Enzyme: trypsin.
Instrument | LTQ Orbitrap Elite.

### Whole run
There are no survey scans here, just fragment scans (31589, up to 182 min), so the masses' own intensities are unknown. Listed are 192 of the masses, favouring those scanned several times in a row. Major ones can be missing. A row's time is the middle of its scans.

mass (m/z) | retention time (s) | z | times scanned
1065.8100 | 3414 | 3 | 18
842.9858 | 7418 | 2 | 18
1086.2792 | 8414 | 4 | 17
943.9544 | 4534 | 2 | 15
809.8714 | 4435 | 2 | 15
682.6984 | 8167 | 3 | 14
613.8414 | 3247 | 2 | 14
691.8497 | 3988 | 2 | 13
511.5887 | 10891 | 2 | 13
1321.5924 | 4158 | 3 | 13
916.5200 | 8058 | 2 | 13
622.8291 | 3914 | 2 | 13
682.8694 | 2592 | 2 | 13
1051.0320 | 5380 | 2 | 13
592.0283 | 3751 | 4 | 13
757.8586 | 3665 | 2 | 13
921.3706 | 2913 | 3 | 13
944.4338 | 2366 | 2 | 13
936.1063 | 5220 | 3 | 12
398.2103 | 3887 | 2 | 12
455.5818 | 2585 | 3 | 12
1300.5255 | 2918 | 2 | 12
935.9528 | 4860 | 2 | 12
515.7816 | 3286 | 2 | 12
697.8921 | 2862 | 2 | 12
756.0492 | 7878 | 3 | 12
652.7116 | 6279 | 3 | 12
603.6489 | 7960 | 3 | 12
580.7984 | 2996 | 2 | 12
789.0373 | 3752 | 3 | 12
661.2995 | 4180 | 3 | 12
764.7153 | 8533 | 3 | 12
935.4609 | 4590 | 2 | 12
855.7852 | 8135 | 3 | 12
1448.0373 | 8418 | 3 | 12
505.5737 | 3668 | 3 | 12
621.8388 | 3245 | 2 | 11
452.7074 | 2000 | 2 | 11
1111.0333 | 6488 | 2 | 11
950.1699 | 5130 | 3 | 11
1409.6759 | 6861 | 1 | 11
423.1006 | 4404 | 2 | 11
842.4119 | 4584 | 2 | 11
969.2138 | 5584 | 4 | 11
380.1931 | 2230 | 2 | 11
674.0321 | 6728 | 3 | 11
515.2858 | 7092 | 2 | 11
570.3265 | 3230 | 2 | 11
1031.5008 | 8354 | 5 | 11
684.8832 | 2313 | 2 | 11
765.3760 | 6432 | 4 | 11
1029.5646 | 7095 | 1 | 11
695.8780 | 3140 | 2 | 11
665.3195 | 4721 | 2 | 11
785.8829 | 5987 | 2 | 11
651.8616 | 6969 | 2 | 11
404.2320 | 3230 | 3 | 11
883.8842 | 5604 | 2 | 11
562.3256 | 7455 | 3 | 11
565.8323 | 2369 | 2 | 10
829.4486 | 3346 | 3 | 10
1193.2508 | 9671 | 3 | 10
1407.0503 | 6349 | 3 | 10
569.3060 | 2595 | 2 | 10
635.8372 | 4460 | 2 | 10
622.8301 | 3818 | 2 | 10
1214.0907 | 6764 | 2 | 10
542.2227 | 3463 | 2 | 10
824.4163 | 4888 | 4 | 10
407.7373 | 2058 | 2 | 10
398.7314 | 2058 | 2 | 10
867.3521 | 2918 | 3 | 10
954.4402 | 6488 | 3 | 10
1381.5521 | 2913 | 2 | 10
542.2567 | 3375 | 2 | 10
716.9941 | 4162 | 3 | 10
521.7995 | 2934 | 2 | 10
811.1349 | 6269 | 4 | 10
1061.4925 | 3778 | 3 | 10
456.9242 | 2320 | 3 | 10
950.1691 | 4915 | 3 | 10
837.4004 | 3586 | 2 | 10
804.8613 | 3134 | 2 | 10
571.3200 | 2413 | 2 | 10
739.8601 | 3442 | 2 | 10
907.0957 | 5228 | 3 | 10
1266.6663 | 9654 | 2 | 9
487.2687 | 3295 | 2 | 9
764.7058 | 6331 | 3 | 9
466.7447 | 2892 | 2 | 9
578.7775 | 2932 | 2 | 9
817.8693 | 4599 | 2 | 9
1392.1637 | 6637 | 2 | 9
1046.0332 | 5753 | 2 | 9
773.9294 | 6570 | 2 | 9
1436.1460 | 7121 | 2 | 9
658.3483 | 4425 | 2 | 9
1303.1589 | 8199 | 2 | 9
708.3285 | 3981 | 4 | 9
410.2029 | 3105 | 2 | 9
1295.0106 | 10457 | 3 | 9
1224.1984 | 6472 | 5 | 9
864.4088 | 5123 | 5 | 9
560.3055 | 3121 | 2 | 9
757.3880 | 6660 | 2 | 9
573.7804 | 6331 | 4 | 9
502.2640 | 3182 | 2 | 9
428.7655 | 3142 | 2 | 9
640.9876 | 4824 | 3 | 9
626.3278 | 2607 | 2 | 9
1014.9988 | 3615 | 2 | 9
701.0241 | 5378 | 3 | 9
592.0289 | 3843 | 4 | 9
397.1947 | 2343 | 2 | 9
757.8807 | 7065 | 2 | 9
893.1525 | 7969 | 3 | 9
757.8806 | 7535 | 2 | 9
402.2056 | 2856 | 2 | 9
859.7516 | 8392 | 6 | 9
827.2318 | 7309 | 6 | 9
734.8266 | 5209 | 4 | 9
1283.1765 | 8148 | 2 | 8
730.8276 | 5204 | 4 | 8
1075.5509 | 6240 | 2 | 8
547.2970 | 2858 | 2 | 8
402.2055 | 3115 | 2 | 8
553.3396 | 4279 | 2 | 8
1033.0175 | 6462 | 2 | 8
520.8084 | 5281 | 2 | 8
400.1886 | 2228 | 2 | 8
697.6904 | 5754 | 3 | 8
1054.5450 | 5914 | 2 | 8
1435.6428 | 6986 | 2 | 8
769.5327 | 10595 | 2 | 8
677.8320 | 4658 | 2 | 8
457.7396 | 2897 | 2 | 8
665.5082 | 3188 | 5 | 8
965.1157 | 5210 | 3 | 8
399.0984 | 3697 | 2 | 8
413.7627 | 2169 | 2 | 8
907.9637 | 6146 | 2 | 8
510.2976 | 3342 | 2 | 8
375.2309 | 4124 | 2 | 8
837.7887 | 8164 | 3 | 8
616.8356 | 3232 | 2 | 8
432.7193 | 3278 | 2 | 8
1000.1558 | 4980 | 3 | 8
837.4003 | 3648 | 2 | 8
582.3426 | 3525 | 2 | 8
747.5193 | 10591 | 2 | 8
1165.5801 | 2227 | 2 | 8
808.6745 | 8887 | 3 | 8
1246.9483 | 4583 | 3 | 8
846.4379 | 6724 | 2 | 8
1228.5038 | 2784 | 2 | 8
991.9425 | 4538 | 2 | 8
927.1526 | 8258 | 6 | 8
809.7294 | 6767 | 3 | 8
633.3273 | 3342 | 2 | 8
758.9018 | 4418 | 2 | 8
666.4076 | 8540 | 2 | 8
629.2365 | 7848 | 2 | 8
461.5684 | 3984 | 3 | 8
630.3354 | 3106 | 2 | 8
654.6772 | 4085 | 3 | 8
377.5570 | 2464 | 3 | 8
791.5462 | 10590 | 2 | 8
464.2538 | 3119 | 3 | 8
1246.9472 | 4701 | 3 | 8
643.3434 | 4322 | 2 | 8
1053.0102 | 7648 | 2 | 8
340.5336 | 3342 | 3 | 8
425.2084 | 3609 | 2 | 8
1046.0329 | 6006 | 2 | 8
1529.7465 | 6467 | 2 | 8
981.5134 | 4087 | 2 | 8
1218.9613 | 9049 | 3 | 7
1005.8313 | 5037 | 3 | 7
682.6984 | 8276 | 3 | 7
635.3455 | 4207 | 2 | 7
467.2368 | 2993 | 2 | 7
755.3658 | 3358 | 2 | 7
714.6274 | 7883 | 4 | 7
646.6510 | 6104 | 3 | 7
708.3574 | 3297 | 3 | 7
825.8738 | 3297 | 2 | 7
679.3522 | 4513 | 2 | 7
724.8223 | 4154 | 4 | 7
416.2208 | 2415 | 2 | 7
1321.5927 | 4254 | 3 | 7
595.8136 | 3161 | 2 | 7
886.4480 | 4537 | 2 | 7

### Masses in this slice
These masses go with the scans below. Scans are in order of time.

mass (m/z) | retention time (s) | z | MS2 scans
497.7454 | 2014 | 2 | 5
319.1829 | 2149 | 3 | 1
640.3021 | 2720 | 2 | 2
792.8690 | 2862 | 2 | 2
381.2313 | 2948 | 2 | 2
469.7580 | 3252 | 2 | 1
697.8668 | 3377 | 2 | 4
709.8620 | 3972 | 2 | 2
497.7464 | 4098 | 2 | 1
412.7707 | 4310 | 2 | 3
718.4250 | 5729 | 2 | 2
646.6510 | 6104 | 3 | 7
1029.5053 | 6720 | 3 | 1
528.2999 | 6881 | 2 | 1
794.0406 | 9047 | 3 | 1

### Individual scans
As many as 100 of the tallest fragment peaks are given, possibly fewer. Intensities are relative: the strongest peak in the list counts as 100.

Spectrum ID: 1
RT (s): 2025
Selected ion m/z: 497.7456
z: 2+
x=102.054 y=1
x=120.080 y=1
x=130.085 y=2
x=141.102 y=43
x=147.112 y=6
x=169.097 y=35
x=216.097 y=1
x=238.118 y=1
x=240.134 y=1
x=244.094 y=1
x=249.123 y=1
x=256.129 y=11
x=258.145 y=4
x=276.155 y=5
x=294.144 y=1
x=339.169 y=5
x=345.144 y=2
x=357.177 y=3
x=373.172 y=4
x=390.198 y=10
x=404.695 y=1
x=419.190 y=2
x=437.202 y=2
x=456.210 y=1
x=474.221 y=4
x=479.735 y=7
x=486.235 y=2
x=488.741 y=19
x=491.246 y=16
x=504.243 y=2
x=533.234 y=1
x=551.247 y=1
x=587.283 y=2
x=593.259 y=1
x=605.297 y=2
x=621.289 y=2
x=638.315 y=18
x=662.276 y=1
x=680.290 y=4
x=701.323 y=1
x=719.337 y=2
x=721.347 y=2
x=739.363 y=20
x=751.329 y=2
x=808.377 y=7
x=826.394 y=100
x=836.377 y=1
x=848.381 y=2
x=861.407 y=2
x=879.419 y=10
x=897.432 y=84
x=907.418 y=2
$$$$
Interpretation: PASTFTNEK (confidence 99%)
Peak labels:
  102.05 E immonium
  120.08 F immonium
  130.09 y1-17
  141.10 a2
  147.11 y1
  169.10 b2
  216.10 int(TN)
  238.12 b3-18
  244.09 int(NE)
  249.12 int(TF)
  256.13 b3
  258.15 y2-18
  276.16 y2
  339.17 b4-18
  357.18 b4
  373.17 y3-17
  390.20 y3
  404.70 y7-18^2
  437.20 int(STFT)
  474.22 y4-17
  486.24 b5-18
  488.74 precursor-18^2
  491.25 y4
  504.24 b5
  587.28 b6-18
  605.30 b6
  621.29 y5-17
  638.32 y5
  701.32 b7-18
  719.34 b7
  721.35 y6-18
  739.36 y6
  808.38 y7-18
  826.39 y7
  848.38 b8
  879.42 y8-18
  897.43 y8

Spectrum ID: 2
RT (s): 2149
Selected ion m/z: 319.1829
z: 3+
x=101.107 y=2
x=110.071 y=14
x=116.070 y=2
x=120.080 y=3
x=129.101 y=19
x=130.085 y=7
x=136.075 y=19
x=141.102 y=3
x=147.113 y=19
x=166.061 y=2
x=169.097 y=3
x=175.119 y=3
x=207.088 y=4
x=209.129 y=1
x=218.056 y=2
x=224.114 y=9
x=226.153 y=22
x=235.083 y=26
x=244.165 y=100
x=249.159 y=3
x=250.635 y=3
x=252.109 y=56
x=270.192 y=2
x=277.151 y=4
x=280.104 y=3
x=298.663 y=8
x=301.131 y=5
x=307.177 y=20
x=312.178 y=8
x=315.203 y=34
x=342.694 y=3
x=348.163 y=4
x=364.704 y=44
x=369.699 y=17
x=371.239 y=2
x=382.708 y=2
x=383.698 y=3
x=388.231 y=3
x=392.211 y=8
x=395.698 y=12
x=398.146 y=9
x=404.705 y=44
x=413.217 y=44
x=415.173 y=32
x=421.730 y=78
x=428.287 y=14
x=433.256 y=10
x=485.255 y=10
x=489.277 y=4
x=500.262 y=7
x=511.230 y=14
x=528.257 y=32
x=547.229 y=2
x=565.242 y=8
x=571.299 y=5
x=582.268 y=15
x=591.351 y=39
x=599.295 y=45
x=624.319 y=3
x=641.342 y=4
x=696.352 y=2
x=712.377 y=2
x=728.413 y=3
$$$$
Interpretation: INHYLAPK (confidence 99%)
Peak labels:
  101.11 K immonium
  110.07 H immonium
  129.10 y1-18
  130.09 y1-17
  136.08 Y immonium
  141.10 int(AP-28)
  147.11 y1
  169.10 int(AP)
  224.11 int(NH-28)
  226.15 y2-18
  244.17 y2
  252.11 int(NH)
  301.13 int(HY)
  315.20 y3
  348.16 b3-17
  364.70 y6^2
  413.22 y7-17^2
  415.17 int(NHY)
  421.73 y7^2
  428.29 y4
  500.26 a4
  511.23 b4-17
  528.26 b4
  591.35 y5
  624.32 b5-17
  641.34 b5
  712.38 b6
  728.41 y6

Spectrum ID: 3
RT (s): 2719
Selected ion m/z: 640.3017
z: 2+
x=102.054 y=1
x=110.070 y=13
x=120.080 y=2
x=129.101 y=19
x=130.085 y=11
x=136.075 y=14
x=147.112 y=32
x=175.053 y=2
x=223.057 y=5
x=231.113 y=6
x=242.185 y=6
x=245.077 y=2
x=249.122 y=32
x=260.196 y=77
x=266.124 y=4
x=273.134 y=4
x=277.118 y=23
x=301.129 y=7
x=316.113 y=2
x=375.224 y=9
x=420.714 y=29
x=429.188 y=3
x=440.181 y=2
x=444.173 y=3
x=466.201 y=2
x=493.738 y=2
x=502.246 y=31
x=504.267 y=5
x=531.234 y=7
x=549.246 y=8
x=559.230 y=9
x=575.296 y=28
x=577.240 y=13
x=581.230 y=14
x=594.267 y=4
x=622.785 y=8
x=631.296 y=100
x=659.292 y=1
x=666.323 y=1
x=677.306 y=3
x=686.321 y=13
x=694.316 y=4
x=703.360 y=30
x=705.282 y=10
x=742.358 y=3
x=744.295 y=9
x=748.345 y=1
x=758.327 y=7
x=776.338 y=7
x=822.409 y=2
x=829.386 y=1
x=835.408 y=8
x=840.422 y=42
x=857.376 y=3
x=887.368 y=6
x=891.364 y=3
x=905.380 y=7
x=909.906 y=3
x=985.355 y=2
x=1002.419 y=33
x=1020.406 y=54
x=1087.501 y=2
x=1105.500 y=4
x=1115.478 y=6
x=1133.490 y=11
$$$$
Interpretation: EFYHQAEDLK (confidence 99%)
Peak labels:
  102.05 a1
  110.07 H immonium
  120.08 F immonium
  129.10 y1-18
  130.09 y1-17
  136.08 Y immonium
  147.11 y1
  242.19 y2-18
  245.08 int(ED)
  249.12 a2
  260.20 y2
  266.12 int(HQ)
  273.13 int(YH-28)
  277.12 b2
  301.13 int(YH)
  316.11 int(AED)
  375.22 y3
  420.71 y7^2
  429.19 int(YHQ)
  440.18 b3
  444.17 int(QAED)
  466.20 int(HQAE)
  502.25 y8^2
  504.27 y4
  549.25 a4
  559.23 b4-18
  577.24 b4
  631.30 precursor-18^2
  703.36 y6
  748.35 a6
  758.33 b6-18
  776.34 b6
  822.41 y7-18
  840.42 y7
  887.37 b7-18
  905.38 b7
  1020.41 b8
  1105.50 a9
  1115.48 b9-18
  1133.49 b9

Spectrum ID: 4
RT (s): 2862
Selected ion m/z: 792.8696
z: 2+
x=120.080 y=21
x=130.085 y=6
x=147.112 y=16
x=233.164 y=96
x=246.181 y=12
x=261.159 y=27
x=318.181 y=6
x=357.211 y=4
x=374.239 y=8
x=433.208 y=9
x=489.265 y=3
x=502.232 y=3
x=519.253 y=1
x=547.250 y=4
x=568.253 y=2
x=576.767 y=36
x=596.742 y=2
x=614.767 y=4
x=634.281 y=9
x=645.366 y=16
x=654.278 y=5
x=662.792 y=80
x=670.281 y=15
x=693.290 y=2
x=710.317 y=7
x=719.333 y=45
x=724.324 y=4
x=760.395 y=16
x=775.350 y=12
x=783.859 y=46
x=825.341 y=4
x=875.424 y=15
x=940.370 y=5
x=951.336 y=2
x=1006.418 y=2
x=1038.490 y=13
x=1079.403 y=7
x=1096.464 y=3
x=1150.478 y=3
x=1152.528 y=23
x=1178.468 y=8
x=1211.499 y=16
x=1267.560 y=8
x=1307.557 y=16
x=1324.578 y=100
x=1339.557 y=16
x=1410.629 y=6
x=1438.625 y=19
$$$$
Interpretation: FIGDNYDDRDQVK (confidence 99%)
Peak labels:
  120.08 F immonium
  130.09 y1-17
  147.11 y1
  233.16 a2
  246.18 y2
  261.16 b2
  318.18 b3
  357.21 y3-17
  374.24 y3
  433.21 b4
  489.27 y4
  519.25 a5
  547.25 b5
  568.25 y9-17^2
  576.77 y9^2
  634.28 y10^2
  645.37 y5
  654.28 y11-17^2
  662.79 y11^2
  670.28 b11^2
  693.29 b6-17
  710.32 b6
  719.33 y12^2
  760.40 y6
  783.86 precursor-18^2
  825.34 b7
  875.42 y7
  940.37 b8
  1038.49 y8
  1096.46 b9
  1152.53 y9
  1211.50 b10
  1267.56 y10
  1307.56 y11-17
  1324.58 y11
  1339.56 b11
  1410.63 a12
  1438.63 b12

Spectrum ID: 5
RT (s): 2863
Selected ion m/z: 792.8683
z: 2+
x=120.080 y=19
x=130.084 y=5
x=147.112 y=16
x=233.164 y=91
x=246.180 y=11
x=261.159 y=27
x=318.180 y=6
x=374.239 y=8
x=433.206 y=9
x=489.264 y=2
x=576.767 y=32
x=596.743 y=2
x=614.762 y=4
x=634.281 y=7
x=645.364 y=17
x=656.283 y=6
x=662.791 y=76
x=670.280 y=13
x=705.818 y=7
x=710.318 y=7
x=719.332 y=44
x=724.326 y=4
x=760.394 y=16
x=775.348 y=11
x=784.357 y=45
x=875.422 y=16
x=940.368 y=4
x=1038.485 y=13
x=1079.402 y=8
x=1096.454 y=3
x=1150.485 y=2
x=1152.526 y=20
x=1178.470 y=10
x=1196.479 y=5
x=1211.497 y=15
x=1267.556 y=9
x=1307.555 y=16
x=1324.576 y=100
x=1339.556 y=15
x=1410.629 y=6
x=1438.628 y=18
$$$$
Same precursor as scan 4 and at about the same time. Shared peaks include that scan's y8, y9, y9^2, y10, y10^2, y11, y11^2 and y12^2.
Interpretation: FIGDNYDDRDQVK (confidence 99%)
Peak labels:
  120.08 F immonium
  130.08 y1-17
  147.11 y1
  233.16 a2
  246.18 y2
  261.16 b2
  318.18 b3
  374.24 y3
  433.21 b4
  489.26 y4
  576.77 y9^2
  634.28 y10^2
  645.36 y5
  662.79 y11^2
  670.28 b11^2
  710.32 b6
  719.33 y12^2
  760.39 y6
  784.36 precursor-17^2
  875.42 y7
  940.37 b8
  1038.49 y8
  1152.53 y9
  1211.50 b10
  1267.56 y10
  1307.56 y11-17
  1324.58 y11
  1339.56 b11
  1410.63 a12
  1438.63 b12

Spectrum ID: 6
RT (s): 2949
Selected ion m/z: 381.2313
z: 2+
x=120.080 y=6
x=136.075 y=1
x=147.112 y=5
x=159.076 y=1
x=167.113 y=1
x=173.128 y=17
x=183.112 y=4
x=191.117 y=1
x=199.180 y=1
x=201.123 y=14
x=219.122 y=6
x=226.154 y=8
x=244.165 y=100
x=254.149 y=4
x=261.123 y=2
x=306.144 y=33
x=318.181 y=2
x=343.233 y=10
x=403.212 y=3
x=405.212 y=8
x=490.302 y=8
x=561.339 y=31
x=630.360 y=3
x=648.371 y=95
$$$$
Interpretation: ISAFVPK (confidence 99%)
Peak labels:
  120.08 F immonium
  147.11 y1
  159.08 int(SA)
  173.13 a2
  183.11 b2-18
  201.12 b2
  226.15 y2-18
  244.17 y2
  254.15 b3-18
  306.14 int(SAF)
  318.18 int(AFV)
  343.23 y3
  405.21 int(SAFV)
  490.30 y4
  561.34 y5
  630.36 y6-18
  648.37 y6

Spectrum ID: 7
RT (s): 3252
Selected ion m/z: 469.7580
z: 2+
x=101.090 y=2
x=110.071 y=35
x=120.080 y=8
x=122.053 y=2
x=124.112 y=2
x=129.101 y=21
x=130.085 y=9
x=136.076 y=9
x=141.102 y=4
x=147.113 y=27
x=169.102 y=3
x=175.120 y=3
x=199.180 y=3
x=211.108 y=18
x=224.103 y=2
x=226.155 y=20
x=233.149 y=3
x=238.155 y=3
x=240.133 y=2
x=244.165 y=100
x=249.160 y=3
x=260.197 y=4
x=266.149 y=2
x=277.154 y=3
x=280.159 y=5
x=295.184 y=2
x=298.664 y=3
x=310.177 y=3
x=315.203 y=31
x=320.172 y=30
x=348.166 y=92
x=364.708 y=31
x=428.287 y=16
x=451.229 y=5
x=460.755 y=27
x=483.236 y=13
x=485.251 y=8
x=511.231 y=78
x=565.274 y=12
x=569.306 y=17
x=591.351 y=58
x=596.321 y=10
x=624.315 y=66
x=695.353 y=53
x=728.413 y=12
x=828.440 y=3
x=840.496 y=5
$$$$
Relative to scan 2, this peptide measures about 17.03 Da lighter. Recurring here: scan 2's y1, y2, y3, y4, y5, y6 and y6^2. Shifted by that mass: scan 2's b4 to 511.23, b5 to 624.32, b6 to 695.35.
Interpretation: IN[-17.0265]HYLAPK (confidence 75%); alternatively anything else (confidence 25%)
Peak labels:
  110.07 H immonium
  129.10 y1-18
  130.09 y1-17
  136.08 Y immonium
  147.11 y1
  211.11 b2
  226.16 y2-18
  244.17 y2
  249.16 int(YL-28)
  277.15 int(YL)
  315.20 y3
  320.17 a3
  348.17 b3
  364.71 y6^2
  428.29 y4
  460.76 precursor-18^2
  483.24 a4
  485.25 int(HYLA)
  511.23 b4
  591.35 y5
  596.32 a5
  624.32 b5
  695.35 b6
  728.41 y6

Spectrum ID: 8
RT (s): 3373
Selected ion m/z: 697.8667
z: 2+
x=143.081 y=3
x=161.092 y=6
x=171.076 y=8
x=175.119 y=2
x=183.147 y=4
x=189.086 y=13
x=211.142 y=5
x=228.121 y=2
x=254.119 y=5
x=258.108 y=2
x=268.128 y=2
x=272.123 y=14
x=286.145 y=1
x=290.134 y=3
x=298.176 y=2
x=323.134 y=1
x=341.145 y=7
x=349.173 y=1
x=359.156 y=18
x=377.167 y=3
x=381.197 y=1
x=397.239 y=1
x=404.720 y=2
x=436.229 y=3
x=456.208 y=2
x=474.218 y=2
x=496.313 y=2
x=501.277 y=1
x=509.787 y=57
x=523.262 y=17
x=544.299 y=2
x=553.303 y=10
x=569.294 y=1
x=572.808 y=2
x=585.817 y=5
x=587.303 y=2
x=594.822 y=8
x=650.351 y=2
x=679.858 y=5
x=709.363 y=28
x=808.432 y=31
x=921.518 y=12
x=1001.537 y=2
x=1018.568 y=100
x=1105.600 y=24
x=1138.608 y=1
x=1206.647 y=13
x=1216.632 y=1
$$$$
Interpretation: not identified

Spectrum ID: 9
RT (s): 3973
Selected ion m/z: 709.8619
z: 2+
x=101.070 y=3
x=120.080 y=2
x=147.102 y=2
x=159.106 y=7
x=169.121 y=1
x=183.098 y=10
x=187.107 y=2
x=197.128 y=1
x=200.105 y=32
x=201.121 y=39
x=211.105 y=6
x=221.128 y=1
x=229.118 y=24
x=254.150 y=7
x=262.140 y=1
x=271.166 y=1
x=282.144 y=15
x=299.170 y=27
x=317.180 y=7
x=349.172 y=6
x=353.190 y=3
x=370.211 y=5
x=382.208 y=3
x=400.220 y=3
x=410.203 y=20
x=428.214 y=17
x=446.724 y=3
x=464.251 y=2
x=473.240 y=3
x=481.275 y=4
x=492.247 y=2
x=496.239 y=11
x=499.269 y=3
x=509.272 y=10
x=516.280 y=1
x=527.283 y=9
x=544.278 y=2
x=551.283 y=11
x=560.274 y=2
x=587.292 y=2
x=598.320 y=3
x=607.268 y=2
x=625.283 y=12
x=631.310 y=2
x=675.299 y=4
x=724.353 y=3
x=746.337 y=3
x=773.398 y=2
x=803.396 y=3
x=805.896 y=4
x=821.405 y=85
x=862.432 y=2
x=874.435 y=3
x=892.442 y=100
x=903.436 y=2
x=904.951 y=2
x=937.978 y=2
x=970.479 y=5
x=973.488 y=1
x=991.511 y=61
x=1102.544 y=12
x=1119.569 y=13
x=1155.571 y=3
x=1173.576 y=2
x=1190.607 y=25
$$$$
Interpretation: unidentified

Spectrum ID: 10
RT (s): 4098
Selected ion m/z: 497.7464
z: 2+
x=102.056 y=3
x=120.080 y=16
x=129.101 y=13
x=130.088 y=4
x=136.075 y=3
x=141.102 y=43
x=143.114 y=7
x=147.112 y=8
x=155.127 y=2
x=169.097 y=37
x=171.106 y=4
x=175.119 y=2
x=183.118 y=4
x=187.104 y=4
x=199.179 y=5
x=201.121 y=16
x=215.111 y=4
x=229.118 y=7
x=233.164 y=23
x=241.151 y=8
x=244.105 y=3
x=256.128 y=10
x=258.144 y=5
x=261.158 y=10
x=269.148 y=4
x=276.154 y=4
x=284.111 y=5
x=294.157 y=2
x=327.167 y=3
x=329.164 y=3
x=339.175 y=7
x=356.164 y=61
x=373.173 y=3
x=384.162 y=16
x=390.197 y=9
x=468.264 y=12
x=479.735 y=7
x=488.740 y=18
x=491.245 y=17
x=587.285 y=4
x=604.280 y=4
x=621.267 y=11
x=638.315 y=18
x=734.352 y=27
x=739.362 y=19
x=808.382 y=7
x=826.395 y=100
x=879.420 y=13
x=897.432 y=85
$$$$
Same precursor as scan 1, but 35 min later. Recurring here: that scan's y1, y2, y3, y4, y5, y6, y7 and y8.
Interpretation: PASTFTNEK (confidence 99%)
Peak labels:
  102.06 E immonium
  120.08 F immonium
  129.10 y1-18
  130.09 y1-17
  141.10 a2
  147.11 y1
  169.10 b2
  256.13 b3
  258.14 y2-18
  276.15 y2
  373.17 y3-17
  390.20 y3
  488.74 precursor-18^2
  491.25 y4
  587.29 b6-18
  638.32 y5
  739.36 y6
  808.38 y7-18
  826.40 y7
  879.42 y8-18
  897.43 y8

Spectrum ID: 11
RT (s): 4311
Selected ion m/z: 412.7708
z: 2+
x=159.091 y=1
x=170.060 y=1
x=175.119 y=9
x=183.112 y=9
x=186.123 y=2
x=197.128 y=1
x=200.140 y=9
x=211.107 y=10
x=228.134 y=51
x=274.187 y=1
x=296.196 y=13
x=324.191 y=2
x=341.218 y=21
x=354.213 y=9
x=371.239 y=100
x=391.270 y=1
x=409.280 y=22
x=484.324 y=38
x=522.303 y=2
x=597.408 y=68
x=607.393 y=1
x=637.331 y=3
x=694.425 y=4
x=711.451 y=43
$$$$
Interpretation: LNLIPVR (confidence 99%)
Peak labels:
  175.12 y1
  197.13 int(PV)
  200.14 a2
  211.11 b2-17
  228.13 b2
  274.19 y2
  324.19 b3-17
  341.22 b3
  354.21 y3-17
  371.24 y3
  484.32 y4
  597.41 y5
  694.43 y6-17
  711.45 y6

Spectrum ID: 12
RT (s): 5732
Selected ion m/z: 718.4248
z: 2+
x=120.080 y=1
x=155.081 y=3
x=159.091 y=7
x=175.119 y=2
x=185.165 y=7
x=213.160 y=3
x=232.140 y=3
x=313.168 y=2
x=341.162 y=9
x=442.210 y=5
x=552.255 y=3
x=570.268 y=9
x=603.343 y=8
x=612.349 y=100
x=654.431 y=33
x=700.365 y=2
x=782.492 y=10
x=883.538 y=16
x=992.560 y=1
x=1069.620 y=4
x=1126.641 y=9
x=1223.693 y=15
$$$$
Interpretation: LVPGWTQPIVIGR (confidence 99%)
Peak labels:
  155.08 int(PG)
  159.09 W immonium
  175.12 y1
  185.17 a2
  213.16 b2
  232.14 y2
  341.16 int(PGW)
  442.21 int(PGWT)
  570.27 int(PGWTQ)
  603.34 y11-18^2
  612.35 y11^2
  654.43 y6
  782.49 y7
  883.54 y8
  992.56 b9
  1069.62 y9
  1126.64 y10
  1223.69 y11

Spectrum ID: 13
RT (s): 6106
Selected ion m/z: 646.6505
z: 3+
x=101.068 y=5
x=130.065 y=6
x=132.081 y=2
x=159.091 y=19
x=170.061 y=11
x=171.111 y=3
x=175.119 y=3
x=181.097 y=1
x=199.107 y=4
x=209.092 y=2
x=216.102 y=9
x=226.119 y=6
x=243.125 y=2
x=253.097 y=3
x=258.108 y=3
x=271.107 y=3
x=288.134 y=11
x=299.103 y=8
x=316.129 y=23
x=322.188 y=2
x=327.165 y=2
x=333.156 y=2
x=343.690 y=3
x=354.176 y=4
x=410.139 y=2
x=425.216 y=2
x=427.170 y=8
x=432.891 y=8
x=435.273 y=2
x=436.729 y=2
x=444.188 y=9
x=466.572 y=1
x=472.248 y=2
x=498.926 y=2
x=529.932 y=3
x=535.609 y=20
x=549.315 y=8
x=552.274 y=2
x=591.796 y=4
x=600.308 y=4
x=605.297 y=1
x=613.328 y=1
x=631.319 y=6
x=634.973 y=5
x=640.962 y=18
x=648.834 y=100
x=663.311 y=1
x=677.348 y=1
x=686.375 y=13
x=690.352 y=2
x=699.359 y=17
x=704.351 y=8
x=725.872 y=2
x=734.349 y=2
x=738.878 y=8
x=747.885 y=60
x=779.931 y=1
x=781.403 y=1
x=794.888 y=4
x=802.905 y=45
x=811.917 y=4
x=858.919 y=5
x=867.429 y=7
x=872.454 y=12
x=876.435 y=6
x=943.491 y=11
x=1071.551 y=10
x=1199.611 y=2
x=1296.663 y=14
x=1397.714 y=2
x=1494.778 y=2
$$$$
Interpretation: WEQPTPQQAWHNLFR (confidence 50%); alternatively WEQPTPQQAWHNIFR (confidence 50%)
The sequence fits with Ile and with Leu.
Peak labels (first sequence):
  159.09 W immonium
  171.11 int(PT-28)
  175.12 y1
  181.10 int(PT-18)
  199.11 int(PT)
  226.12 int(QP)
  258.11 int(EQ)
  288.13 a2
  316.13 b2
  322.19 y2
  327.17 int(QPT)
  343.69 y5^2
  354.18 int(PQQ)
  425.22 int(PQQA)
  435.27 y3
  436.73 y6^2
  444.19 b3
  472.25 y7^2
  498.93 y12^3
  549.32 y4
  591.80 y9-17^2
  600.31 y9^2
  648.83 y10^2
  686.38 y5
  690.35 y11-18^2
  699.36 y11^2
  738.88 y12-18^2
  747.89 y12^2
  802.91 y13-18^2
  811.92 y13^2
  867.43 y14-18^2
  872.45 y6
  876.44 y14^2
  943.49 y7
  1071.55 y8
  1199.61 y9
  1296.66 y10
  1397.71 y11

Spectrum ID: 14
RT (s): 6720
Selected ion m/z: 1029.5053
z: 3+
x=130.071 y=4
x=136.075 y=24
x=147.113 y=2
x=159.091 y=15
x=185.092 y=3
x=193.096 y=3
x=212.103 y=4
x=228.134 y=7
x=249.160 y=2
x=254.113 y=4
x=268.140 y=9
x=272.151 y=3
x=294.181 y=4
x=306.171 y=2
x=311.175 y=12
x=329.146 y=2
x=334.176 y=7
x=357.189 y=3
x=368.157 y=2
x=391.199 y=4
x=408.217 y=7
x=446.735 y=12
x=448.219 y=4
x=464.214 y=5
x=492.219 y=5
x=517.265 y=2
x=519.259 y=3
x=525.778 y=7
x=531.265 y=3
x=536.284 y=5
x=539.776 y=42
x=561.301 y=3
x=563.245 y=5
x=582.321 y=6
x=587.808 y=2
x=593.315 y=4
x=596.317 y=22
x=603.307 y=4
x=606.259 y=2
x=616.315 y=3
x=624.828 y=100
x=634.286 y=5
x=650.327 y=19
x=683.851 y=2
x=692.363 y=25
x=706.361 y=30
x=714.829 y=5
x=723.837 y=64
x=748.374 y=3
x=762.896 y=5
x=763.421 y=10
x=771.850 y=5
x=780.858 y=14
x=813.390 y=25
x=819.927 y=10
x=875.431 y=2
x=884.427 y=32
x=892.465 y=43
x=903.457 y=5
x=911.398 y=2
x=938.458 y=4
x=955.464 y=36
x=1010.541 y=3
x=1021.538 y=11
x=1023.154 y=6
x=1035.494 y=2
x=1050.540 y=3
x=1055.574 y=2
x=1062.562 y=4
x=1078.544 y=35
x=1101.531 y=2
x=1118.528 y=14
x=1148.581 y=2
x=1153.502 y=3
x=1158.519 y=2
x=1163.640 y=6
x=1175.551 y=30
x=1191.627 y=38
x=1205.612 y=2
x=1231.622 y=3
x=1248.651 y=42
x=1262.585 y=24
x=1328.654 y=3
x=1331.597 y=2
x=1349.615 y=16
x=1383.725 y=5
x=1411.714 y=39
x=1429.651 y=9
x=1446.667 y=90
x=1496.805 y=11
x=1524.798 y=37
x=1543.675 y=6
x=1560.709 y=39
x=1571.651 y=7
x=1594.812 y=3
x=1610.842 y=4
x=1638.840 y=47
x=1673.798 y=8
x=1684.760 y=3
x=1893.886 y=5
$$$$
Interpretation: no peptide assigned

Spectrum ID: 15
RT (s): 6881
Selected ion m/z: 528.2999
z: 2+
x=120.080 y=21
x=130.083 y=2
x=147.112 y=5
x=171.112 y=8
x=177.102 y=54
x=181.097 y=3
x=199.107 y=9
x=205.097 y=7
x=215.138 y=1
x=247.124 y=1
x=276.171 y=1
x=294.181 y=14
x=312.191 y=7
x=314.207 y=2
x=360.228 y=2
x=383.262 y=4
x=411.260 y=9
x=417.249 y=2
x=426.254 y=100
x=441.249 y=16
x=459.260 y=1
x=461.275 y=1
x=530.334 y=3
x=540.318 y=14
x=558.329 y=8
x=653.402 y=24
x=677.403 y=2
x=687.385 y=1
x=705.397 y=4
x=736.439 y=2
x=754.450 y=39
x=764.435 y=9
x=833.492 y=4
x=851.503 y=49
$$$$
Interpretation: GFPTLVFFK (confidence 99%)
Peak labels:
  120.08 F immonium
  147.11 y1
  171.11 int(PT-28)
  177.10 a2
  181.10 int(PT-18)
  199.11 int(PT)
  205.10 b2
  215.14 int(TL)
  276.17 y2-18
  294.18 y2
  312.19 int(PTL)
  314.21 int(TLV)
  360.23 int(LVF)
  411.26 int(PTLV)
  417.25 y7-18^2
  426.25 y7^2
  441.25 y3
  459.26 int(FPTL)
  461.28 int(TLVF)
  540.32 y4
  558.33 int(PTLVF)
  653.40 y5
  705.40 int(PTLVFF)
  736.44 y6-18
  754.45 y6
  833.49 y7-18
  851.50 y7

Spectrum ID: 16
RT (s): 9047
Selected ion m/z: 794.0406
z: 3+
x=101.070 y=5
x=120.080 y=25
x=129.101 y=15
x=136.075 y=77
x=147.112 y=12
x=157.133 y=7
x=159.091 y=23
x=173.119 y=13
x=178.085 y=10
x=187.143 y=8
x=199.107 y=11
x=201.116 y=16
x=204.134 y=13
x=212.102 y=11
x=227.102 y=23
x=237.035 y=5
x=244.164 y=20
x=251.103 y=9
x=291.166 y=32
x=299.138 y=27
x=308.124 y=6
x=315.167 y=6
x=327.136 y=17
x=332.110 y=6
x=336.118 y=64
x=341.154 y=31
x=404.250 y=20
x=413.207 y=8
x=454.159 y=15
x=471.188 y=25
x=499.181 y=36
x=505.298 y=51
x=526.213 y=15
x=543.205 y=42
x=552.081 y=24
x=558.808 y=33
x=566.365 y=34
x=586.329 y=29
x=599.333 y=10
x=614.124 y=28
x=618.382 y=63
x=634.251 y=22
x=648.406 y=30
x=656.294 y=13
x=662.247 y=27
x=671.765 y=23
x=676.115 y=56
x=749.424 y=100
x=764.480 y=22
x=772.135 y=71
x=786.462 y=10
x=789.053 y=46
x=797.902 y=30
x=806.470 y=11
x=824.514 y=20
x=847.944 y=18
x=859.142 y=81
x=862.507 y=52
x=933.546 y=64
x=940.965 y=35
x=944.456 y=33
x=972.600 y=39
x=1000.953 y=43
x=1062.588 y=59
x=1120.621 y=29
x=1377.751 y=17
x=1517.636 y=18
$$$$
Interpretation: GDYYYPNESDIEAIMLTLSGK isolated at M+1 (confidence 99%)
Peak labels:
  129.10 y1-18
  136.08 Y immonium
  147.11 y1
  204.13 y2
  291.17 y3
  308.12 a3
  332.11 int(ESD)
  336.12 b3
  404.25 y4
  471.19 a4
  499.18 b4
  505.30 y5
  543.21 int(PNESD)
  618.38 y6
  634.25 a5
  662.25 b5
  749.42 y7
  862.51 y8
  933.55 y9
  940.97 y17^2
  1062.59 y10

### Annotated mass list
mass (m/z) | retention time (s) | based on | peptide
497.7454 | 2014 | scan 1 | PASTFTNEK
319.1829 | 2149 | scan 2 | INHYLAPK
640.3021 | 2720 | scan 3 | EFYHQAEDLK
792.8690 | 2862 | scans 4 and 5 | FIGDNYDDRDQVK
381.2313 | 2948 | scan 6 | ISAFVPK
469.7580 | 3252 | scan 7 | IN[-17.0265]HYLAPK (uncertain)
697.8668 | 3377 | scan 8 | unknown
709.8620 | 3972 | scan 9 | unknown
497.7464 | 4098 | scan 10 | PASTFTNEK
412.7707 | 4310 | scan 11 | LNLIPVR
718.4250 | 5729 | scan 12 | LVPGWTQPIVIGR
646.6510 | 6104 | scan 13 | WEQPTPQQAWHNLFR (I or L uncertain)
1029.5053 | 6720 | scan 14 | unknown
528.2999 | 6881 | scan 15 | GFPTLVFFK
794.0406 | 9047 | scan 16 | GDYYYPNESDIEAIMLTLSGK isolated at M+1